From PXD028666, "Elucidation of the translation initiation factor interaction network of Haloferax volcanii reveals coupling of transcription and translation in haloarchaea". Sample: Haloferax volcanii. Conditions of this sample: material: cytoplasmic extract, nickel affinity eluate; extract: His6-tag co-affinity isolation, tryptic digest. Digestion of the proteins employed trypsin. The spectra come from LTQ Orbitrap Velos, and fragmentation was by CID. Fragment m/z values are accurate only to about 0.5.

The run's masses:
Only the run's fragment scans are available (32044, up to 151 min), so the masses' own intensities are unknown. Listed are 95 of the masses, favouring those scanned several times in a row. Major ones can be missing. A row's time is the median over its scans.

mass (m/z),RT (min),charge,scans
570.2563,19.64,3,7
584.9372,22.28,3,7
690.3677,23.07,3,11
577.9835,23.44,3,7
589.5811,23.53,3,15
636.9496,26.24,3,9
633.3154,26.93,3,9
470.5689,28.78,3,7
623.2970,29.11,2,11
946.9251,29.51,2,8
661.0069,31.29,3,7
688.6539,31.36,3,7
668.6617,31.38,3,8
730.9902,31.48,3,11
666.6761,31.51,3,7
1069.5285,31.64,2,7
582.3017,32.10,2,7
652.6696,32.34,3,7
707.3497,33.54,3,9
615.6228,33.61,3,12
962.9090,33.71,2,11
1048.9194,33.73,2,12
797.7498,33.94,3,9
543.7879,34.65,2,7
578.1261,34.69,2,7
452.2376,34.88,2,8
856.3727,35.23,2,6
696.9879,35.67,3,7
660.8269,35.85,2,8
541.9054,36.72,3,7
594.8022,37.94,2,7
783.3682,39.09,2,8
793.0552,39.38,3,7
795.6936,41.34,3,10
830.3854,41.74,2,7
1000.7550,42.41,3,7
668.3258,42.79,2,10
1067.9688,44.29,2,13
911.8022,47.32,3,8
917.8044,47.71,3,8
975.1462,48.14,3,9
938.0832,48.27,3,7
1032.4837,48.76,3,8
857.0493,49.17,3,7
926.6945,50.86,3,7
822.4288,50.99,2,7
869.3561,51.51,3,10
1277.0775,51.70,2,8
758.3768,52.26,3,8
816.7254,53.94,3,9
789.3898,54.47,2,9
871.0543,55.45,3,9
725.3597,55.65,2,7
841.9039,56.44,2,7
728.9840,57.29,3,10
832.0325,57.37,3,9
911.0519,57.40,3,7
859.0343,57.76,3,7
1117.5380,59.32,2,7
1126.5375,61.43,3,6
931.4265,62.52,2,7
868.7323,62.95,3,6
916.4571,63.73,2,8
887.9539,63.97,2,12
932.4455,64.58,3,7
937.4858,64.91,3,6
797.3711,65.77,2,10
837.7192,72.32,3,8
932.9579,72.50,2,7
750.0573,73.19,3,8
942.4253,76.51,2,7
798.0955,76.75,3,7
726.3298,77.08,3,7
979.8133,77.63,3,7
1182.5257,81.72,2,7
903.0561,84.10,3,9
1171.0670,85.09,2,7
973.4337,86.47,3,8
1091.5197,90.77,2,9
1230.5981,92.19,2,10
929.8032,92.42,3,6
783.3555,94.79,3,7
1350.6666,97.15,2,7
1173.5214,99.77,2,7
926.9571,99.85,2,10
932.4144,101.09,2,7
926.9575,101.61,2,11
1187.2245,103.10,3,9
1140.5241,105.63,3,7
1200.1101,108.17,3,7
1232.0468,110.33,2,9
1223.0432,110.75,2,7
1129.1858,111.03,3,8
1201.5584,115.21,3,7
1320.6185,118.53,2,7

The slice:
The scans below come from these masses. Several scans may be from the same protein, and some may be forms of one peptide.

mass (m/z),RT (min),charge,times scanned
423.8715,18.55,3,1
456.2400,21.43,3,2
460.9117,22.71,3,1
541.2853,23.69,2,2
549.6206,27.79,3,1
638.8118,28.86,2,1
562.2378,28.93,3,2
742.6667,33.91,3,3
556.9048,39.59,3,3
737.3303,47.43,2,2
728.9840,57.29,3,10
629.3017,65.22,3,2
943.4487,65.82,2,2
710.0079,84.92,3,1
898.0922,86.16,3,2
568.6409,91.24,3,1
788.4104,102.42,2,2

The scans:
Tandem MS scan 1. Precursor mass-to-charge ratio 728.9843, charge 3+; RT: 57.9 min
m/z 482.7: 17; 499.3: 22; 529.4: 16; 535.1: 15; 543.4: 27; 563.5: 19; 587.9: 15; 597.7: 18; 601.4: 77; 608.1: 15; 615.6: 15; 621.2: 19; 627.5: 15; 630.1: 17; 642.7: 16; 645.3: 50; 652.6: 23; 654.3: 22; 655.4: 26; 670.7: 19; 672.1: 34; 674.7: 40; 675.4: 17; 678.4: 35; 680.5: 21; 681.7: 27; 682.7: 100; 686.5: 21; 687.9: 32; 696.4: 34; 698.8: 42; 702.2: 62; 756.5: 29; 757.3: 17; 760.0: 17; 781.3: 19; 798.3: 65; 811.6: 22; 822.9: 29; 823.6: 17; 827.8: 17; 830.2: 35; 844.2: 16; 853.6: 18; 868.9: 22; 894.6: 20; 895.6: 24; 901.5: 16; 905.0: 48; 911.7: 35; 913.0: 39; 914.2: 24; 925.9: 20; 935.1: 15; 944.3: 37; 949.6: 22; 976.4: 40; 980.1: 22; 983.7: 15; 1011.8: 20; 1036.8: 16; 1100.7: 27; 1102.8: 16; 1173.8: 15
Peptide call: YAEYFHHHYDM[Oxidation]QLAGMR
Reliability: fairly high, 85%
Close rivals: YAEYFHHHYDMQLAGM[Oxidation]R - very low, 10%
Localization is not certain.
Fragment annotation (best match):
822.9  y7
1100.7  y9
687.9  y11^2
830.2  y13^2
911.7  y14^2
976.4  y15^2
1011.8  y16^2
674.7  b5
811.6  b6
682.7  b10^2

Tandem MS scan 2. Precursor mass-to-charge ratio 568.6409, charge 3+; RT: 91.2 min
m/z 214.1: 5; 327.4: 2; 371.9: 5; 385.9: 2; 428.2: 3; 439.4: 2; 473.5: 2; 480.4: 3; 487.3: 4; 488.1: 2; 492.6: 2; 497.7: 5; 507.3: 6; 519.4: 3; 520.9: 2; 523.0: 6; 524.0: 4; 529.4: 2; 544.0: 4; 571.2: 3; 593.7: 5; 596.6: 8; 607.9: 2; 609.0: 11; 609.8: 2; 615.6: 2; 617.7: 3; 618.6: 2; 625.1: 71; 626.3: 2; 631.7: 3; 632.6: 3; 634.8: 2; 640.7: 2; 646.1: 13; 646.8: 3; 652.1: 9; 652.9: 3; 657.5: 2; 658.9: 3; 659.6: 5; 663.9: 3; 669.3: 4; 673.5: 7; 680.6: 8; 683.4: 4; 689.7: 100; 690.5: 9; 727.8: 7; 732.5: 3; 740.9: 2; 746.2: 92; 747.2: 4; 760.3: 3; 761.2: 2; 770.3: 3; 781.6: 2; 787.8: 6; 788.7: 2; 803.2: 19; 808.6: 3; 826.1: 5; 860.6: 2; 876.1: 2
Peptide call: VNIEGFVNTVEQARK
Reliability: high, 99%
Fragment annotation:
625.1  y11^2
689.7  y12^2
746.2  y13^2
803.2  y14^2
214.1  b2

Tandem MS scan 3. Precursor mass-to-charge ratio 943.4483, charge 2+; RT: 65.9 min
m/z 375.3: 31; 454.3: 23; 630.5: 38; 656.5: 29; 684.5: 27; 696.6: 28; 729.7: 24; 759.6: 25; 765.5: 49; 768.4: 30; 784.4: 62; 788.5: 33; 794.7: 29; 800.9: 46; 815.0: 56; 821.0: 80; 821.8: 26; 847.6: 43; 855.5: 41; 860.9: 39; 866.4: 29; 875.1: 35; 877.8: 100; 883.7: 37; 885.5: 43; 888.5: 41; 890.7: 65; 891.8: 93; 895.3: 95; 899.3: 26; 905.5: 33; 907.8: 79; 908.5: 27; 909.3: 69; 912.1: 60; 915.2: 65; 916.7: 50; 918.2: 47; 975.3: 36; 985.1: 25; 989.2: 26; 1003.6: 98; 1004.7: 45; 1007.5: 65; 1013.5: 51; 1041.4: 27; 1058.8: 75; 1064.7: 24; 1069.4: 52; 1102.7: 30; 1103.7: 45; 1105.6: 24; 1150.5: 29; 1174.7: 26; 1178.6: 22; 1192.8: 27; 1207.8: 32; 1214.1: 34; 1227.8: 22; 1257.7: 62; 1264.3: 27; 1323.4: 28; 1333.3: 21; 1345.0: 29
Peptide call: MNESGHQVLMEQDVLR
Reliability: high, 99%
Fragment annotation:
630.5  y5
759.6  y6
890.7  y7
1003.6  y8
1102.7  y9
821.0  y14^2
375.3  b3
656.5  b6
784.4  b7
866.4  b8-17
1004.7  y8 iso1

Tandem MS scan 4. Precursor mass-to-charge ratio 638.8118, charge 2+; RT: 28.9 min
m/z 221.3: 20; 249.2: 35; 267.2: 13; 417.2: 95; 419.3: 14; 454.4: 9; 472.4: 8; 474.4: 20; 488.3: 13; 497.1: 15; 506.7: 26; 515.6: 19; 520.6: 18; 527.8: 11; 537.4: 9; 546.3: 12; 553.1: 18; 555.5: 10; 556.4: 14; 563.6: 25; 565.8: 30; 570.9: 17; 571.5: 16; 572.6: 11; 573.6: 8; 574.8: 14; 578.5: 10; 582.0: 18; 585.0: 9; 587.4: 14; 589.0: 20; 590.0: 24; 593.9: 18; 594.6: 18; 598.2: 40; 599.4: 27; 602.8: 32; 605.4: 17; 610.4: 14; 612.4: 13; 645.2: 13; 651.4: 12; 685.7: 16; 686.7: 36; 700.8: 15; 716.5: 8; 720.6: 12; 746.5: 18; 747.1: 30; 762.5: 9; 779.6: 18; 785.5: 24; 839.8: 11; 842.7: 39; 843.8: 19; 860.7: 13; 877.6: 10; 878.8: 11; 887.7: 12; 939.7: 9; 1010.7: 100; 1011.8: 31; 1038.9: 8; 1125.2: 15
Peptide call: EHPKVPTAPADD
Reliability: high, 99%
Fragment annotation:
249.2  y2
417.2  y4
488.3  y5
686.7  y7
785.5  y8
1010.7  y10
267.2  b2
860.7  b8
474.4  b4-18
842.7  b8-18
843.8  b8-18 iso1
1011.8  y10 iso1

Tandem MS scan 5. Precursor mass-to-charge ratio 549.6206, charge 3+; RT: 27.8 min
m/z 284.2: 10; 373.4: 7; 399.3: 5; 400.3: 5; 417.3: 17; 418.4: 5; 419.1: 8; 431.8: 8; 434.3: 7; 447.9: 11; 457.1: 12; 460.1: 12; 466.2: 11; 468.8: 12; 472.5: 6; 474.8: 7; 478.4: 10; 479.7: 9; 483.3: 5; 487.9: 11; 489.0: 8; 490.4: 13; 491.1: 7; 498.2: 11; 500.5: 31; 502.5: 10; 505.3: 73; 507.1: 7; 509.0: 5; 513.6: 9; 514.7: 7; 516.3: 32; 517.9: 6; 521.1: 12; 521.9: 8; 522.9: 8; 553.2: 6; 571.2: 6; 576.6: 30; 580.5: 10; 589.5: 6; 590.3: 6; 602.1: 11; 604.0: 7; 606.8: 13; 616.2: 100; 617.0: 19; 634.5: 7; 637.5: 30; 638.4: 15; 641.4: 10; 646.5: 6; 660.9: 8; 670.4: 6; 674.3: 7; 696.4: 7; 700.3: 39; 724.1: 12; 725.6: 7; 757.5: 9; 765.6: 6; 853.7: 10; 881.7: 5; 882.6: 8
Peptide call: ITREHPKVPTAPADD
Reliability: high, 99%
Fragment annotation:
417.3  y4
589.5  y6
500.5  b4
637.5  b5
431.8  b7^2
580.5  b10^2
616.2  b11^2
700.3  b13^2
757.5  b14^2
399.3  y4-18
521.1  b9-18^2
505.3  b14^3 or y10^2
418.4  y4 iso1
638.4  b5 iso1

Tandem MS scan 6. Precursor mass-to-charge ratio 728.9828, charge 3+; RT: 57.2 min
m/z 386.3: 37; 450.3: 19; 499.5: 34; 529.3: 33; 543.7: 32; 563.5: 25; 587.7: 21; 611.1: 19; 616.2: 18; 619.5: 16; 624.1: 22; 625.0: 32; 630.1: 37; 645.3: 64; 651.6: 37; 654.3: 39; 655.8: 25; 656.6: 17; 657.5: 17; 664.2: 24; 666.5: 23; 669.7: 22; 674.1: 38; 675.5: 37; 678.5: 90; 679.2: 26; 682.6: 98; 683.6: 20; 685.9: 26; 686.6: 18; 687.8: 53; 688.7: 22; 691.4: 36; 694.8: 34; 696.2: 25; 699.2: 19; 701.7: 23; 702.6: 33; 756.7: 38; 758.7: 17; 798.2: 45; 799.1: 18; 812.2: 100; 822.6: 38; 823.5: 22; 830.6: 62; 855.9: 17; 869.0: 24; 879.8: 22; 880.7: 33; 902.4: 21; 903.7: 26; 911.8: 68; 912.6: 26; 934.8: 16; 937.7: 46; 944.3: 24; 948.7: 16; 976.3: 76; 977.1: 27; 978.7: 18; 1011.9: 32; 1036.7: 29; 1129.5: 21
Same precursor as scan 1. A modification may sit on another residue here, which would move the fragments between the two sites. The peaks in common include that scan's b10^2, y7, y11^2, y14^2, y15^2 and y16^2.
Peptide call: YAEYFHHHYDMQLAGM[Oxidation]R
Reliability: high, 99%
Fragment annotation:
450.3  y4
563.5  y5
691.4  y6
822.6  y7
937.7  y8
619.5  y10^2
687.8  y11^2
756.7  y12^2
911.8  y14^2
976.3  y15^2
1011.9  y16^2
543.7  b8^2
625.0  b9^2
682.6  b10^2
812.2  b12^2
823.5  y7 iso1

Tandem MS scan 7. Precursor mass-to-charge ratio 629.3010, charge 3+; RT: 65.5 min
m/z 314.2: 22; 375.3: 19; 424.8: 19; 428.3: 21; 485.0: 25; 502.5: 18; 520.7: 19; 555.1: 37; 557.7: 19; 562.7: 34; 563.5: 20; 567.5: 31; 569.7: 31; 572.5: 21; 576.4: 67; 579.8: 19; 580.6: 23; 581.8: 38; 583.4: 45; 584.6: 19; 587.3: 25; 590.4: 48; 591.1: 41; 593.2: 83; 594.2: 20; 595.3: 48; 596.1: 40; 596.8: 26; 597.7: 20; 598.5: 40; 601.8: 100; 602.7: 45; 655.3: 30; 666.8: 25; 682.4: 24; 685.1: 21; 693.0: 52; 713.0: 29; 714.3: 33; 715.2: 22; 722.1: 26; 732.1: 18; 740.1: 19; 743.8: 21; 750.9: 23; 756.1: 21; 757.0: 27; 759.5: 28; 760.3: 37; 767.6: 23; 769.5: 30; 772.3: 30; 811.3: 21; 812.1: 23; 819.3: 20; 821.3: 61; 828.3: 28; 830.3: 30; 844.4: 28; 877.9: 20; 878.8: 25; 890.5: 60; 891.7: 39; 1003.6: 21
The same neutral mass as scan 3, at another charge and at about the same time. Shared peaks include that scan's b3, y6, y7, y8 and y14^2.
Peptide call: MNESGHQVLMEQDVLR
Reliability: high, 98%
Fragment annotation:
759.5  y6
890.5  y7
1003.6  y8
713.0  y12^2
821.3  y14^2
877.9  y15^2
375.3  b3
693.0  b12^2
502.5  y8^2 or y4
891.7  y7 iso1

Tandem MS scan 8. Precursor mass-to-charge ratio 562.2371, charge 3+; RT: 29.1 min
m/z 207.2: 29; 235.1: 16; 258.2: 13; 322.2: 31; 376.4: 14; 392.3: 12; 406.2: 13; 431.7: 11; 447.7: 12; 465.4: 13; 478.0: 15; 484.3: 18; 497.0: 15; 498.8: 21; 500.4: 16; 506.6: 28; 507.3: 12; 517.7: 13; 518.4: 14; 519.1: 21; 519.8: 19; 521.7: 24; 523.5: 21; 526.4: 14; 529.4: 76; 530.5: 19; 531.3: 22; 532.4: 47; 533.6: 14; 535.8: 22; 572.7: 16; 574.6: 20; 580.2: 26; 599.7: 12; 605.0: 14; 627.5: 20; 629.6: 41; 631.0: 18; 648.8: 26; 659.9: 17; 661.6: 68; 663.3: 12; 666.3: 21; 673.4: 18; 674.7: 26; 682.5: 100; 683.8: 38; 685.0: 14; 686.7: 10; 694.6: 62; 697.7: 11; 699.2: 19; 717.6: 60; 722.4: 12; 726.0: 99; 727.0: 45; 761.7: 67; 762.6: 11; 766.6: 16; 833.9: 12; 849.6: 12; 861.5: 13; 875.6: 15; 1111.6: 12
Peptide call: YAEYFHHHYDM[Oxidation]R
Reliability: high, 99%
Fragment annotation:
322.2  y2
506.6  y7^2
580.2  y8^2
661.6  y9^2
726.0  y10^2
761.7  y11^2
235.1  b2
406.2  b6^2
682.5  b10^2
673.4  b10-18^2
207.2  a2

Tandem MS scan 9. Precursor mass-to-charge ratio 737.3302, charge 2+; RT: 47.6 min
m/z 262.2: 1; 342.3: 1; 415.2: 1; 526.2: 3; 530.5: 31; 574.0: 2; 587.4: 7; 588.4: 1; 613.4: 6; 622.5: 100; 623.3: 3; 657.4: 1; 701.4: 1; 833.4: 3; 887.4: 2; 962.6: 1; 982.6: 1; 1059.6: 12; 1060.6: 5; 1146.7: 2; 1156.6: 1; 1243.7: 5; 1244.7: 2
Peptide call: TEPSPEDMPVESR
Reliability: high, 99%
Fragment annotation:
262.2  y2
587.4  y5
833.4  y7
1059.6  y9
530.5  y9^2
1146.7  y10
574.0  y10^2
1243.7  y11
622.5  y11^2
887.4  b8
701.4  y6-17
588.4  y5 iso1
1060.6  y9 iso1
1244.7  y11 iso1

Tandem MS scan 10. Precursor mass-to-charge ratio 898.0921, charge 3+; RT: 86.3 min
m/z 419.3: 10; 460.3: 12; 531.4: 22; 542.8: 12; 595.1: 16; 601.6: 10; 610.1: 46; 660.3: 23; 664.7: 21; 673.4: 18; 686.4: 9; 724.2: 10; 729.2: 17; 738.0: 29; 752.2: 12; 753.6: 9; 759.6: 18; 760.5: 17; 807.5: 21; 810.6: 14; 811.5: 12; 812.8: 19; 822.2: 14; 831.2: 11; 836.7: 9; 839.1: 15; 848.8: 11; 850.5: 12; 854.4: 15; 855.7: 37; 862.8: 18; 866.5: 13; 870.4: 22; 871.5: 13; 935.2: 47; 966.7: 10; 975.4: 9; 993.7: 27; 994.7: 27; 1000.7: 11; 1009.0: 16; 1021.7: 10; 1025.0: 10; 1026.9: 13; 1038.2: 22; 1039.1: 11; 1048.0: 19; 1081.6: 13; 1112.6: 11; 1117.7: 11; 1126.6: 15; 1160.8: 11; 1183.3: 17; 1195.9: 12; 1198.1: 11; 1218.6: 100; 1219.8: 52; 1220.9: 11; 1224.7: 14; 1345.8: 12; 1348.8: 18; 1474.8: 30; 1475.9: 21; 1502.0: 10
Peptide call: ADYSKIHDATGWEPQVSFEAGVER
Reliability: fairly high, 90%
Fragment annotation:
460.3  y4
531.4  y5
660.3  y6
807.5  y7
993.7  y9
1218.6  y11
610.1  y11^2
1345.8  b12
673.4  b12^2
1474.8  b13
738.0  b13^2
850.5  b15^2
1081.6  b19^2
1219.8  y11 iso1
1475.9  b13 iso1

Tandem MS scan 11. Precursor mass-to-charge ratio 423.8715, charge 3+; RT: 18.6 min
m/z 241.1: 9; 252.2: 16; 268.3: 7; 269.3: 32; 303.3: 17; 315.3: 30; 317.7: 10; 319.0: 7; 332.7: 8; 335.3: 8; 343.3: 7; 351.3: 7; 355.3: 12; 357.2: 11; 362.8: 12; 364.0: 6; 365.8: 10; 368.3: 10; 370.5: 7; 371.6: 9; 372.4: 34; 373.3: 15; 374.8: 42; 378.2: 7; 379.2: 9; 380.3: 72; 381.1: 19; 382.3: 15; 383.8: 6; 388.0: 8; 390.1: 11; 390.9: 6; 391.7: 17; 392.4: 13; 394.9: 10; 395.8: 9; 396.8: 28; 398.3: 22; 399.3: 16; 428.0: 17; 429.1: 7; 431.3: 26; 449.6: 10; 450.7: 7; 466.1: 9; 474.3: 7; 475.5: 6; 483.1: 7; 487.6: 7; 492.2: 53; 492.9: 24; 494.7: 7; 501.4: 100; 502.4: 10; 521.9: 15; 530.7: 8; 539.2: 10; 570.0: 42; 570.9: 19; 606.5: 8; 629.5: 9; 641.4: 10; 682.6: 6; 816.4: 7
Peptide call: MHEENPTKGAR
Reliability: high, 99%
Fragment annotation:
303.3  y3
431.3  y4
629.5  y6
315.3  y6^2
372.4  y7^2
501.4  y9^2
570.0  y10^2
269.3  b2
398.3  b3
641.4  b5
241.1  a2
380.3  y10^3 or b3-18

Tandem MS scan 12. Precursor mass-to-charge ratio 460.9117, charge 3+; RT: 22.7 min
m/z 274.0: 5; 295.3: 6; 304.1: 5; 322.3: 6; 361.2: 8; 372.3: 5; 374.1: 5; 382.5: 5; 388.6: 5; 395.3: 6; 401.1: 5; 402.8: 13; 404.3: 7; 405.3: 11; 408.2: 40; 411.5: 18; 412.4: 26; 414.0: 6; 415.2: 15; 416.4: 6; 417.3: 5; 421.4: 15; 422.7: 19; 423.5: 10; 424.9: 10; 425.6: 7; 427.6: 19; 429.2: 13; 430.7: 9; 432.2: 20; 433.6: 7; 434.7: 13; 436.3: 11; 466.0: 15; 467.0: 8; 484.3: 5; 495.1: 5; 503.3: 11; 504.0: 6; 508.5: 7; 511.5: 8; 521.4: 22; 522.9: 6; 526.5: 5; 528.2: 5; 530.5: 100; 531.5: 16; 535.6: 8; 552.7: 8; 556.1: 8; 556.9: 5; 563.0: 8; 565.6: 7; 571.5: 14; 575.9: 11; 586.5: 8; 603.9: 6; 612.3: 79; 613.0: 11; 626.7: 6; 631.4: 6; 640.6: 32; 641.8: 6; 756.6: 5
Peptide call: TGYEASKLARER
Reliability: high, 99%
Fragment annotation:
430.7  y7^2
466.0  y8^2
530.5  y9^2
612.3  y10^2
408.2  y10^3
640.6  y11^2
427.6  y11^3
322.3  b3

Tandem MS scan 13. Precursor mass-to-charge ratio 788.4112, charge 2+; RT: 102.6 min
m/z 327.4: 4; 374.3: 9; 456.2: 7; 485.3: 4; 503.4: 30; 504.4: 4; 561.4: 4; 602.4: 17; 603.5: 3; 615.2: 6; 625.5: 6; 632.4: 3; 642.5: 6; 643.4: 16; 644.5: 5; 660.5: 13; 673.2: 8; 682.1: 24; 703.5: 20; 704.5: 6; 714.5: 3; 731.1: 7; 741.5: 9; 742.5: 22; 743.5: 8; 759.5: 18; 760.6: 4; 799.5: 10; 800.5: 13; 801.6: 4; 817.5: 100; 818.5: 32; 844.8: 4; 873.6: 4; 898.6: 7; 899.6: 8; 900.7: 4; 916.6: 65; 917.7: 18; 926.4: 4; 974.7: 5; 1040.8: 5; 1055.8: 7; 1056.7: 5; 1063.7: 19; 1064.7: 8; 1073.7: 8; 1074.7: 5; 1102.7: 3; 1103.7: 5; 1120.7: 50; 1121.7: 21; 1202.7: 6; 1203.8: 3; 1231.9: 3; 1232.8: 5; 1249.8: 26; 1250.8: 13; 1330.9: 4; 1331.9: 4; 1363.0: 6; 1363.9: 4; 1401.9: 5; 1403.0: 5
Peptide call: VNIEGFVNTVEQAR
Reliability: high, 99%
Fragment annotation:
374.3  y3
503.4  y4
602.4  y5
703.5  y6
817.5  y7
916.6  y8
1063.7  y9
1120.7  y10
1249.8  y11
625.5  y11^2
682.1  y12^2
327.4  b3
456.2  b4
660.5  b6
759.5  b7
873.6  b8
974.7  b9
1073.7  b10
1202.7  b11
1330.9  b12
1401.9  b13
799.5  y7-18
800.5  y7-17
898.6  y8-18
899.6  y8-17
1102.7  y10-18
1103.7  y10-17
1232.8  y11-17
642.5  b6-18
643.4  b6-17
741.5  b7-18
742.5  b7-17
1055.8  b10-18
632.4  a6
504.4  y4 iso1
603.5  y5 iso1
644.5  b6-17 iso1
704.5  y6 iso1
743.5  b7-17 iso1
760.6  b7 iso1
801.6  y7-17 iso1
818.5  y7 iso1
900.7  y8-17 iso1
917.7  y8 iso1
1064.7  y9 iso1
1074.7  b10 iso1
1121.7  y10 iso1
1203.8  b11 iso1
1250.8  y11 iso1
1331.9  b12 iso1
1403.0  b13 iso1

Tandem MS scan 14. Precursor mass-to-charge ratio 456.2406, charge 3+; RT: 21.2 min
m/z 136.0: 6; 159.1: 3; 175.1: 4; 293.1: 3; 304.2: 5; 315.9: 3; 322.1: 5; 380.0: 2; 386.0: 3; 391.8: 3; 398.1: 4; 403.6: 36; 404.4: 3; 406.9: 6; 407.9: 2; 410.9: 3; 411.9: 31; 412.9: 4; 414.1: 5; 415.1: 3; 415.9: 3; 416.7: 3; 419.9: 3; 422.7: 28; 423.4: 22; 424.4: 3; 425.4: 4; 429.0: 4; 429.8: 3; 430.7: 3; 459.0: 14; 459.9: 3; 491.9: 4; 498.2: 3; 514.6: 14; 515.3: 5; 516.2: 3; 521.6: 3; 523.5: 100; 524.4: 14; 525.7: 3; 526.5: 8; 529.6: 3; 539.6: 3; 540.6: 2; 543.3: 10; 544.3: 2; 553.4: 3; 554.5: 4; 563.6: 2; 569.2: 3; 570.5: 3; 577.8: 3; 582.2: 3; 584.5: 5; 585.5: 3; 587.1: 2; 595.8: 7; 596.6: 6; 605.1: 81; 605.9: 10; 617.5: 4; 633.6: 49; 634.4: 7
Peptide call: TGYEASKLGRER
Reliability: high, 99%
Fragment annotation:
175.1  y1
459.0  y8^2
523.5  y9^2
605.1  y10^2
403.6  y10^3
633.6  y11^2
422.7  y11^3
159.1  b2
322.1  b3
514.6  y9-18^2
136.0  imm(Y)

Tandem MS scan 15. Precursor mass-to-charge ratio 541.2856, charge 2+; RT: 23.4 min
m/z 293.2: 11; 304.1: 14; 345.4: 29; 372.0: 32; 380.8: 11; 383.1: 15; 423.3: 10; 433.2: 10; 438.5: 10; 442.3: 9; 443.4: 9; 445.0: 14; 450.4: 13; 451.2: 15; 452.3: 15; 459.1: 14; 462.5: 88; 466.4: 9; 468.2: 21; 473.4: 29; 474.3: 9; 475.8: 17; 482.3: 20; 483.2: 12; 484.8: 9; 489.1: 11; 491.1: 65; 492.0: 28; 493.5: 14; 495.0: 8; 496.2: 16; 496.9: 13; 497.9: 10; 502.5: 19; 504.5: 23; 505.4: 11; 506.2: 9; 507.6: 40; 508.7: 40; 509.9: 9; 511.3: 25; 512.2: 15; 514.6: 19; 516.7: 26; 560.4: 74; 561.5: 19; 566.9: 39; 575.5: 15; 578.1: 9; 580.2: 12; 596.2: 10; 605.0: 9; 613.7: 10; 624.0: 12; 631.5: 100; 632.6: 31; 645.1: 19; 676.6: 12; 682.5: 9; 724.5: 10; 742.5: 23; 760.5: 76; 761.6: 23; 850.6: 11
Peptide call: TGYEASKLGR
Reliability: high, 99%
Fragment annotation:
345.4  y3
473.4  y4
560.4  y5
631.5  y6
760.5  y7
462.5  y8^2
491.1  y9^2
451.2  b4
850.6  b8
433.2  b4-18
423.3  a4
474.3  y4 iso1
561.5  y5 iso1
632.6  y6 iso1
761.6  y7 iso1

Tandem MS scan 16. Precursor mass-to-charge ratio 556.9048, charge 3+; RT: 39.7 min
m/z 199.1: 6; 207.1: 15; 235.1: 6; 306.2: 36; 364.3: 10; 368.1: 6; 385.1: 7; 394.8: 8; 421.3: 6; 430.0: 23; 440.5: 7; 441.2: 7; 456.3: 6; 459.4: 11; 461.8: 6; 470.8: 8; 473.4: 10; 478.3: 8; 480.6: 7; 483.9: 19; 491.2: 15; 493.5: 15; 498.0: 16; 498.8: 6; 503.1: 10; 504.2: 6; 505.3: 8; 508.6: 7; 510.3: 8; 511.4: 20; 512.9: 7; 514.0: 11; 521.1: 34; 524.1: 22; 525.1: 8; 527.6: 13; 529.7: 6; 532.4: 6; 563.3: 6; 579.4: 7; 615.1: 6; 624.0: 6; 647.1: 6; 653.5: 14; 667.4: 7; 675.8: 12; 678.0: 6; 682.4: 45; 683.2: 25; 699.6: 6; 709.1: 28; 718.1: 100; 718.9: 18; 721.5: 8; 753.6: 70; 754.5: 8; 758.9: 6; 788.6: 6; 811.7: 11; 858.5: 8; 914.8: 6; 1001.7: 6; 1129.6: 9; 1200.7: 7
Compared with scan 8, the neutral mass is about 16.00 Da lighter. The peaks in common include that scan's b2 and b10^2. Shifted by that mass, divided by the ion's charge: that scan's y2 to 306.2, y9^2 to 653.5, y10^2 to 718.1, y11^2 to 753.6.
Peptide call: YAEYFHHHYDMR
Reliability: high, 99%
Fragment annotation:
306.2  y2
421.3  y3
721.5  y5
858.5  y6
430.0  y6^2
653.5  y9^2
718.1  y10^2
753.6  y11^2
235.1  b2
364.3  b3
527.6  b4
811.7  b6
682.4  b10^2
709.1  y10-18^2

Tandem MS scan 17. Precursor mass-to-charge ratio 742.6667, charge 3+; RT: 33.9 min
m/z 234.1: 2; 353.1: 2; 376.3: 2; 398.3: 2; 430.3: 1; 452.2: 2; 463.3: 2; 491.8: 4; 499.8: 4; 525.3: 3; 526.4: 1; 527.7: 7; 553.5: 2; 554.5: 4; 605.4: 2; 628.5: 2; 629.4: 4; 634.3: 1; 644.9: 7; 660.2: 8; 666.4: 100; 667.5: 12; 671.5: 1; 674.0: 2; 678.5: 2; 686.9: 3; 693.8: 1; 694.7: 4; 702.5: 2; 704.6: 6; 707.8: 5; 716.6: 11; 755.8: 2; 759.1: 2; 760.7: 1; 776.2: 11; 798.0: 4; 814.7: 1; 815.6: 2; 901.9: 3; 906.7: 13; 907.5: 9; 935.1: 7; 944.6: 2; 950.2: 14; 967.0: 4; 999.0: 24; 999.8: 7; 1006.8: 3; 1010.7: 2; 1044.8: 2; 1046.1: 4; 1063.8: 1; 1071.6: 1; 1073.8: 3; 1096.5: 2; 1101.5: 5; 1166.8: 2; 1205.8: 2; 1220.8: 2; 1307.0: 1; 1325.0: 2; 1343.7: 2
Peptide call: TEPSPEDM[Oxidation]PVESRTGYEASK
Reliability: low, 55%
Close rivals: something else - low, 45%
Fragment annotation:
234.1  y2
499.8  y9^2
906.7  y16^2
950.2  y17^2
666.4  y18^3

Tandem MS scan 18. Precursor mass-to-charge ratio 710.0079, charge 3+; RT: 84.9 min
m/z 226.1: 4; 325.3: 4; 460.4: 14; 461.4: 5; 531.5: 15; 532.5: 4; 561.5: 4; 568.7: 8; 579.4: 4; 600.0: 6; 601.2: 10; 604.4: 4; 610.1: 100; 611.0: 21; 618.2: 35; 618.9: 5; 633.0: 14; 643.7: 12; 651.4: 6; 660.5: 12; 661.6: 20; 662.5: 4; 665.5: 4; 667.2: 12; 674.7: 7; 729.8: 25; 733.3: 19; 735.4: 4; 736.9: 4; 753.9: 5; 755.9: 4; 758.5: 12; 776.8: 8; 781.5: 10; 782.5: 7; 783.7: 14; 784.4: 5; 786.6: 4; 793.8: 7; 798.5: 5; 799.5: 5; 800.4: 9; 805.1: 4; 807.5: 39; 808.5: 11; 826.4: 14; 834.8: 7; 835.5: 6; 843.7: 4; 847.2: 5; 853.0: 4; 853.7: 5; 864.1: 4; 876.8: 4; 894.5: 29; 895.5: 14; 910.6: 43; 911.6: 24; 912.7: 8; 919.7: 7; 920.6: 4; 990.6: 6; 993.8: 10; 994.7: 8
Against scan 10, the neutral mass is about 564.25 Da lighter. Shared peaks include that scan's y4, y5, y6, y7, y9 and y11^2. Shifted by that mass, divided by the ion's charge: that scan's b12 to 781.5 (b7 here), b13 to 910.6 (b8 here), b15^2 to 568.7 (b10^2 here), b19^2 to 799.5 (b14^2 here).
Peptide call: IHDATGWEPQVSFEAGVER
Reliability: high, 99%
Fragment annotation:
460.4  y4
531.5  y5
660.5  y6
807.5  y7
894.5  y8
993.8  y9
561.5  y10^2
610.1  y11^2
674.7  y12^2
781.5  b7
910.6  b8
568.7  b10^2
618.2  b11^2
661.6  b12^2
799.5  b14^2
758.5  y13-18^2
461.4  y4 iso1
532.5  y5 iso1
782.5  b7 iso1
808.5  y7 iso1
895.5  y8 iso1
911.6  b8 iso1
994.7  y9 iso1

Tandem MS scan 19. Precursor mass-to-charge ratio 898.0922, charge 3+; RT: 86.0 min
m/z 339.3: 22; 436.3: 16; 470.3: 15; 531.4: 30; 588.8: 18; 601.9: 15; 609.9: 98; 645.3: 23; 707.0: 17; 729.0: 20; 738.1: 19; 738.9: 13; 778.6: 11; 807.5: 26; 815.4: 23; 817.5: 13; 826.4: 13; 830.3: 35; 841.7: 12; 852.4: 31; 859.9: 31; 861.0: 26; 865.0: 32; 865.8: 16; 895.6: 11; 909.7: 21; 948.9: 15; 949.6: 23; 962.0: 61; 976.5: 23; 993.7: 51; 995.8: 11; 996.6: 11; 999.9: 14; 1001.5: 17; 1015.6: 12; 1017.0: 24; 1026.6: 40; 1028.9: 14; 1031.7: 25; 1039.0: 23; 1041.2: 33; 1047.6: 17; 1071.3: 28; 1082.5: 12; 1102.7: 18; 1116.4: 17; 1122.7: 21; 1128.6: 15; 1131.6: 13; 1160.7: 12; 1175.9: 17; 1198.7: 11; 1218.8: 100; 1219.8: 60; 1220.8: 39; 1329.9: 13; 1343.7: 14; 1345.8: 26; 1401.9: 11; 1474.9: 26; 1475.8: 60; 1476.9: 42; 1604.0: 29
The same precursor as scan 10 and at about the same time. Shared peaks include scan 10's b12, b13, b13^2, y5, y7, y9, y11 and y11^2.
Peptide call: ADYSKIHDATGWEPQVSFEAGVER
Reliability: fairly high, 90%
Fragment annotation:
531.4  y5
807.5  y7
993.7  y9
1218.8  y11
609.9  y11^2
1128.6  y20^2
815.4  b7
1001.5  b9
1102.7  b10
1345.8  b12
1474.9  b13
738.1  b13^2
1017.0  b18^2
729.0  b13-18^2
841.7  b15-18^2
1219.8  y11 iso1

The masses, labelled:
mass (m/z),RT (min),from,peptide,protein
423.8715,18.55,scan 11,MHEENPTKGAR,NAD-dependent epimerase/dehydratase family protein (A0A8T5C4A5)
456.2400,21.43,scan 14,TGYEASKLGRER,NAD-dependent epimerase/dehydratase family protein (A0A8T5C4A5)
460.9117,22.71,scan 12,TGYEASKLARER,a variant or close relative of NAD-dependent epimerase/dehydratase family protein (A0A8T5C4A5)
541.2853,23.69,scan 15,TGYEASKLGR,NAD-dependent epimerase/dehydratase family protein (A0A8T5C4A5)
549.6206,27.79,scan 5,ITREHPKVPTAPADD,YqcI/YcgG family protein (A0A8T5CEM8)
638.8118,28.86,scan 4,EHPKVPTAPADD,YqcI/YcgG family protein (A0A8T5CEM8)
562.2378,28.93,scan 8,YAEYFHHHYDM[Oxidation]R,a variant or close relative of NAD-dependent epimerase/dehydratase family protein (A0A8T5C4A5)
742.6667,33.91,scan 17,TEPSPEDM[Oxidation]PVESRTGYEASK (uncertain),"NAD-dependent epimerase/dehydratase family protein (A0A8T5C4A5), if the peptide is right"
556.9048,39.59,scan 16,YAEYFHHHYDMR,a variant or close relative of NAD-dependent epimerase/dehydratase family protein (A0A8T5C4A5)
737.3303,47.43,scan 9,TEPSPEDMPVESR,NAD-dependent epimerase/dehydratase family protein (A0A8T5C4A5)
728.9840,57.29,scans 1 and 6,YAEYFHHHYDMQLAGM[Oxidation]R,NAD-dependent epimerase/dehydratase family protein (A0A8T5C4A5)
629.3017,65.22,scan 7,MNESGHQVLMEQDVLR,YqcI/YcgG family protein (A0A8T5CEM8)
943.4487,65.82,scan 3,MNESGHQVLMEQDVLR,YqcI/YcgG family protein (A0A8T5CEM8)
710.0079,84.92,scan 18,IHDATGWEPQVSFEAGVER,NAD-dependent epimerase/dehydratase family protein (A0A8T5C4A5)
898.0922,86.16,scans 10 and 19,ADYSKIHDATGWEPQVSFEAGVER,NAD-dependent epimerase/dehydratase family protein (A0A8T5C4A5)
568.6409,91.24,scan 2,VNIEGFVNTVEQARK,NAD-dependent epimerase/dehydratase family protein (A0A8T5C4A5)
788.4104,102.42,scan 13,VNIEGFVNTVEQAR,NAD-dependent epimerase/dehydratase family protein (A0A8T5C4A5)

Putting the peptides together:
- Scans 1, 2, 6, 8, 9, 10, 11, 12, 13, 14, 15, 16, 18 and 19: 11 peptides of NAD-dependent epimerase/dehydratase family protein (JK351_11940, A0A8T5C4A5) or of its close relatives. Scan 17 may belong here too.
- Scans 3, 4, 5 and 7: 3 peptides of YqcI/YcgG family protein (JK351_15555, A0A8T5CEM8). These scans cover residues 1-16 and 251-265 of its 265 residues.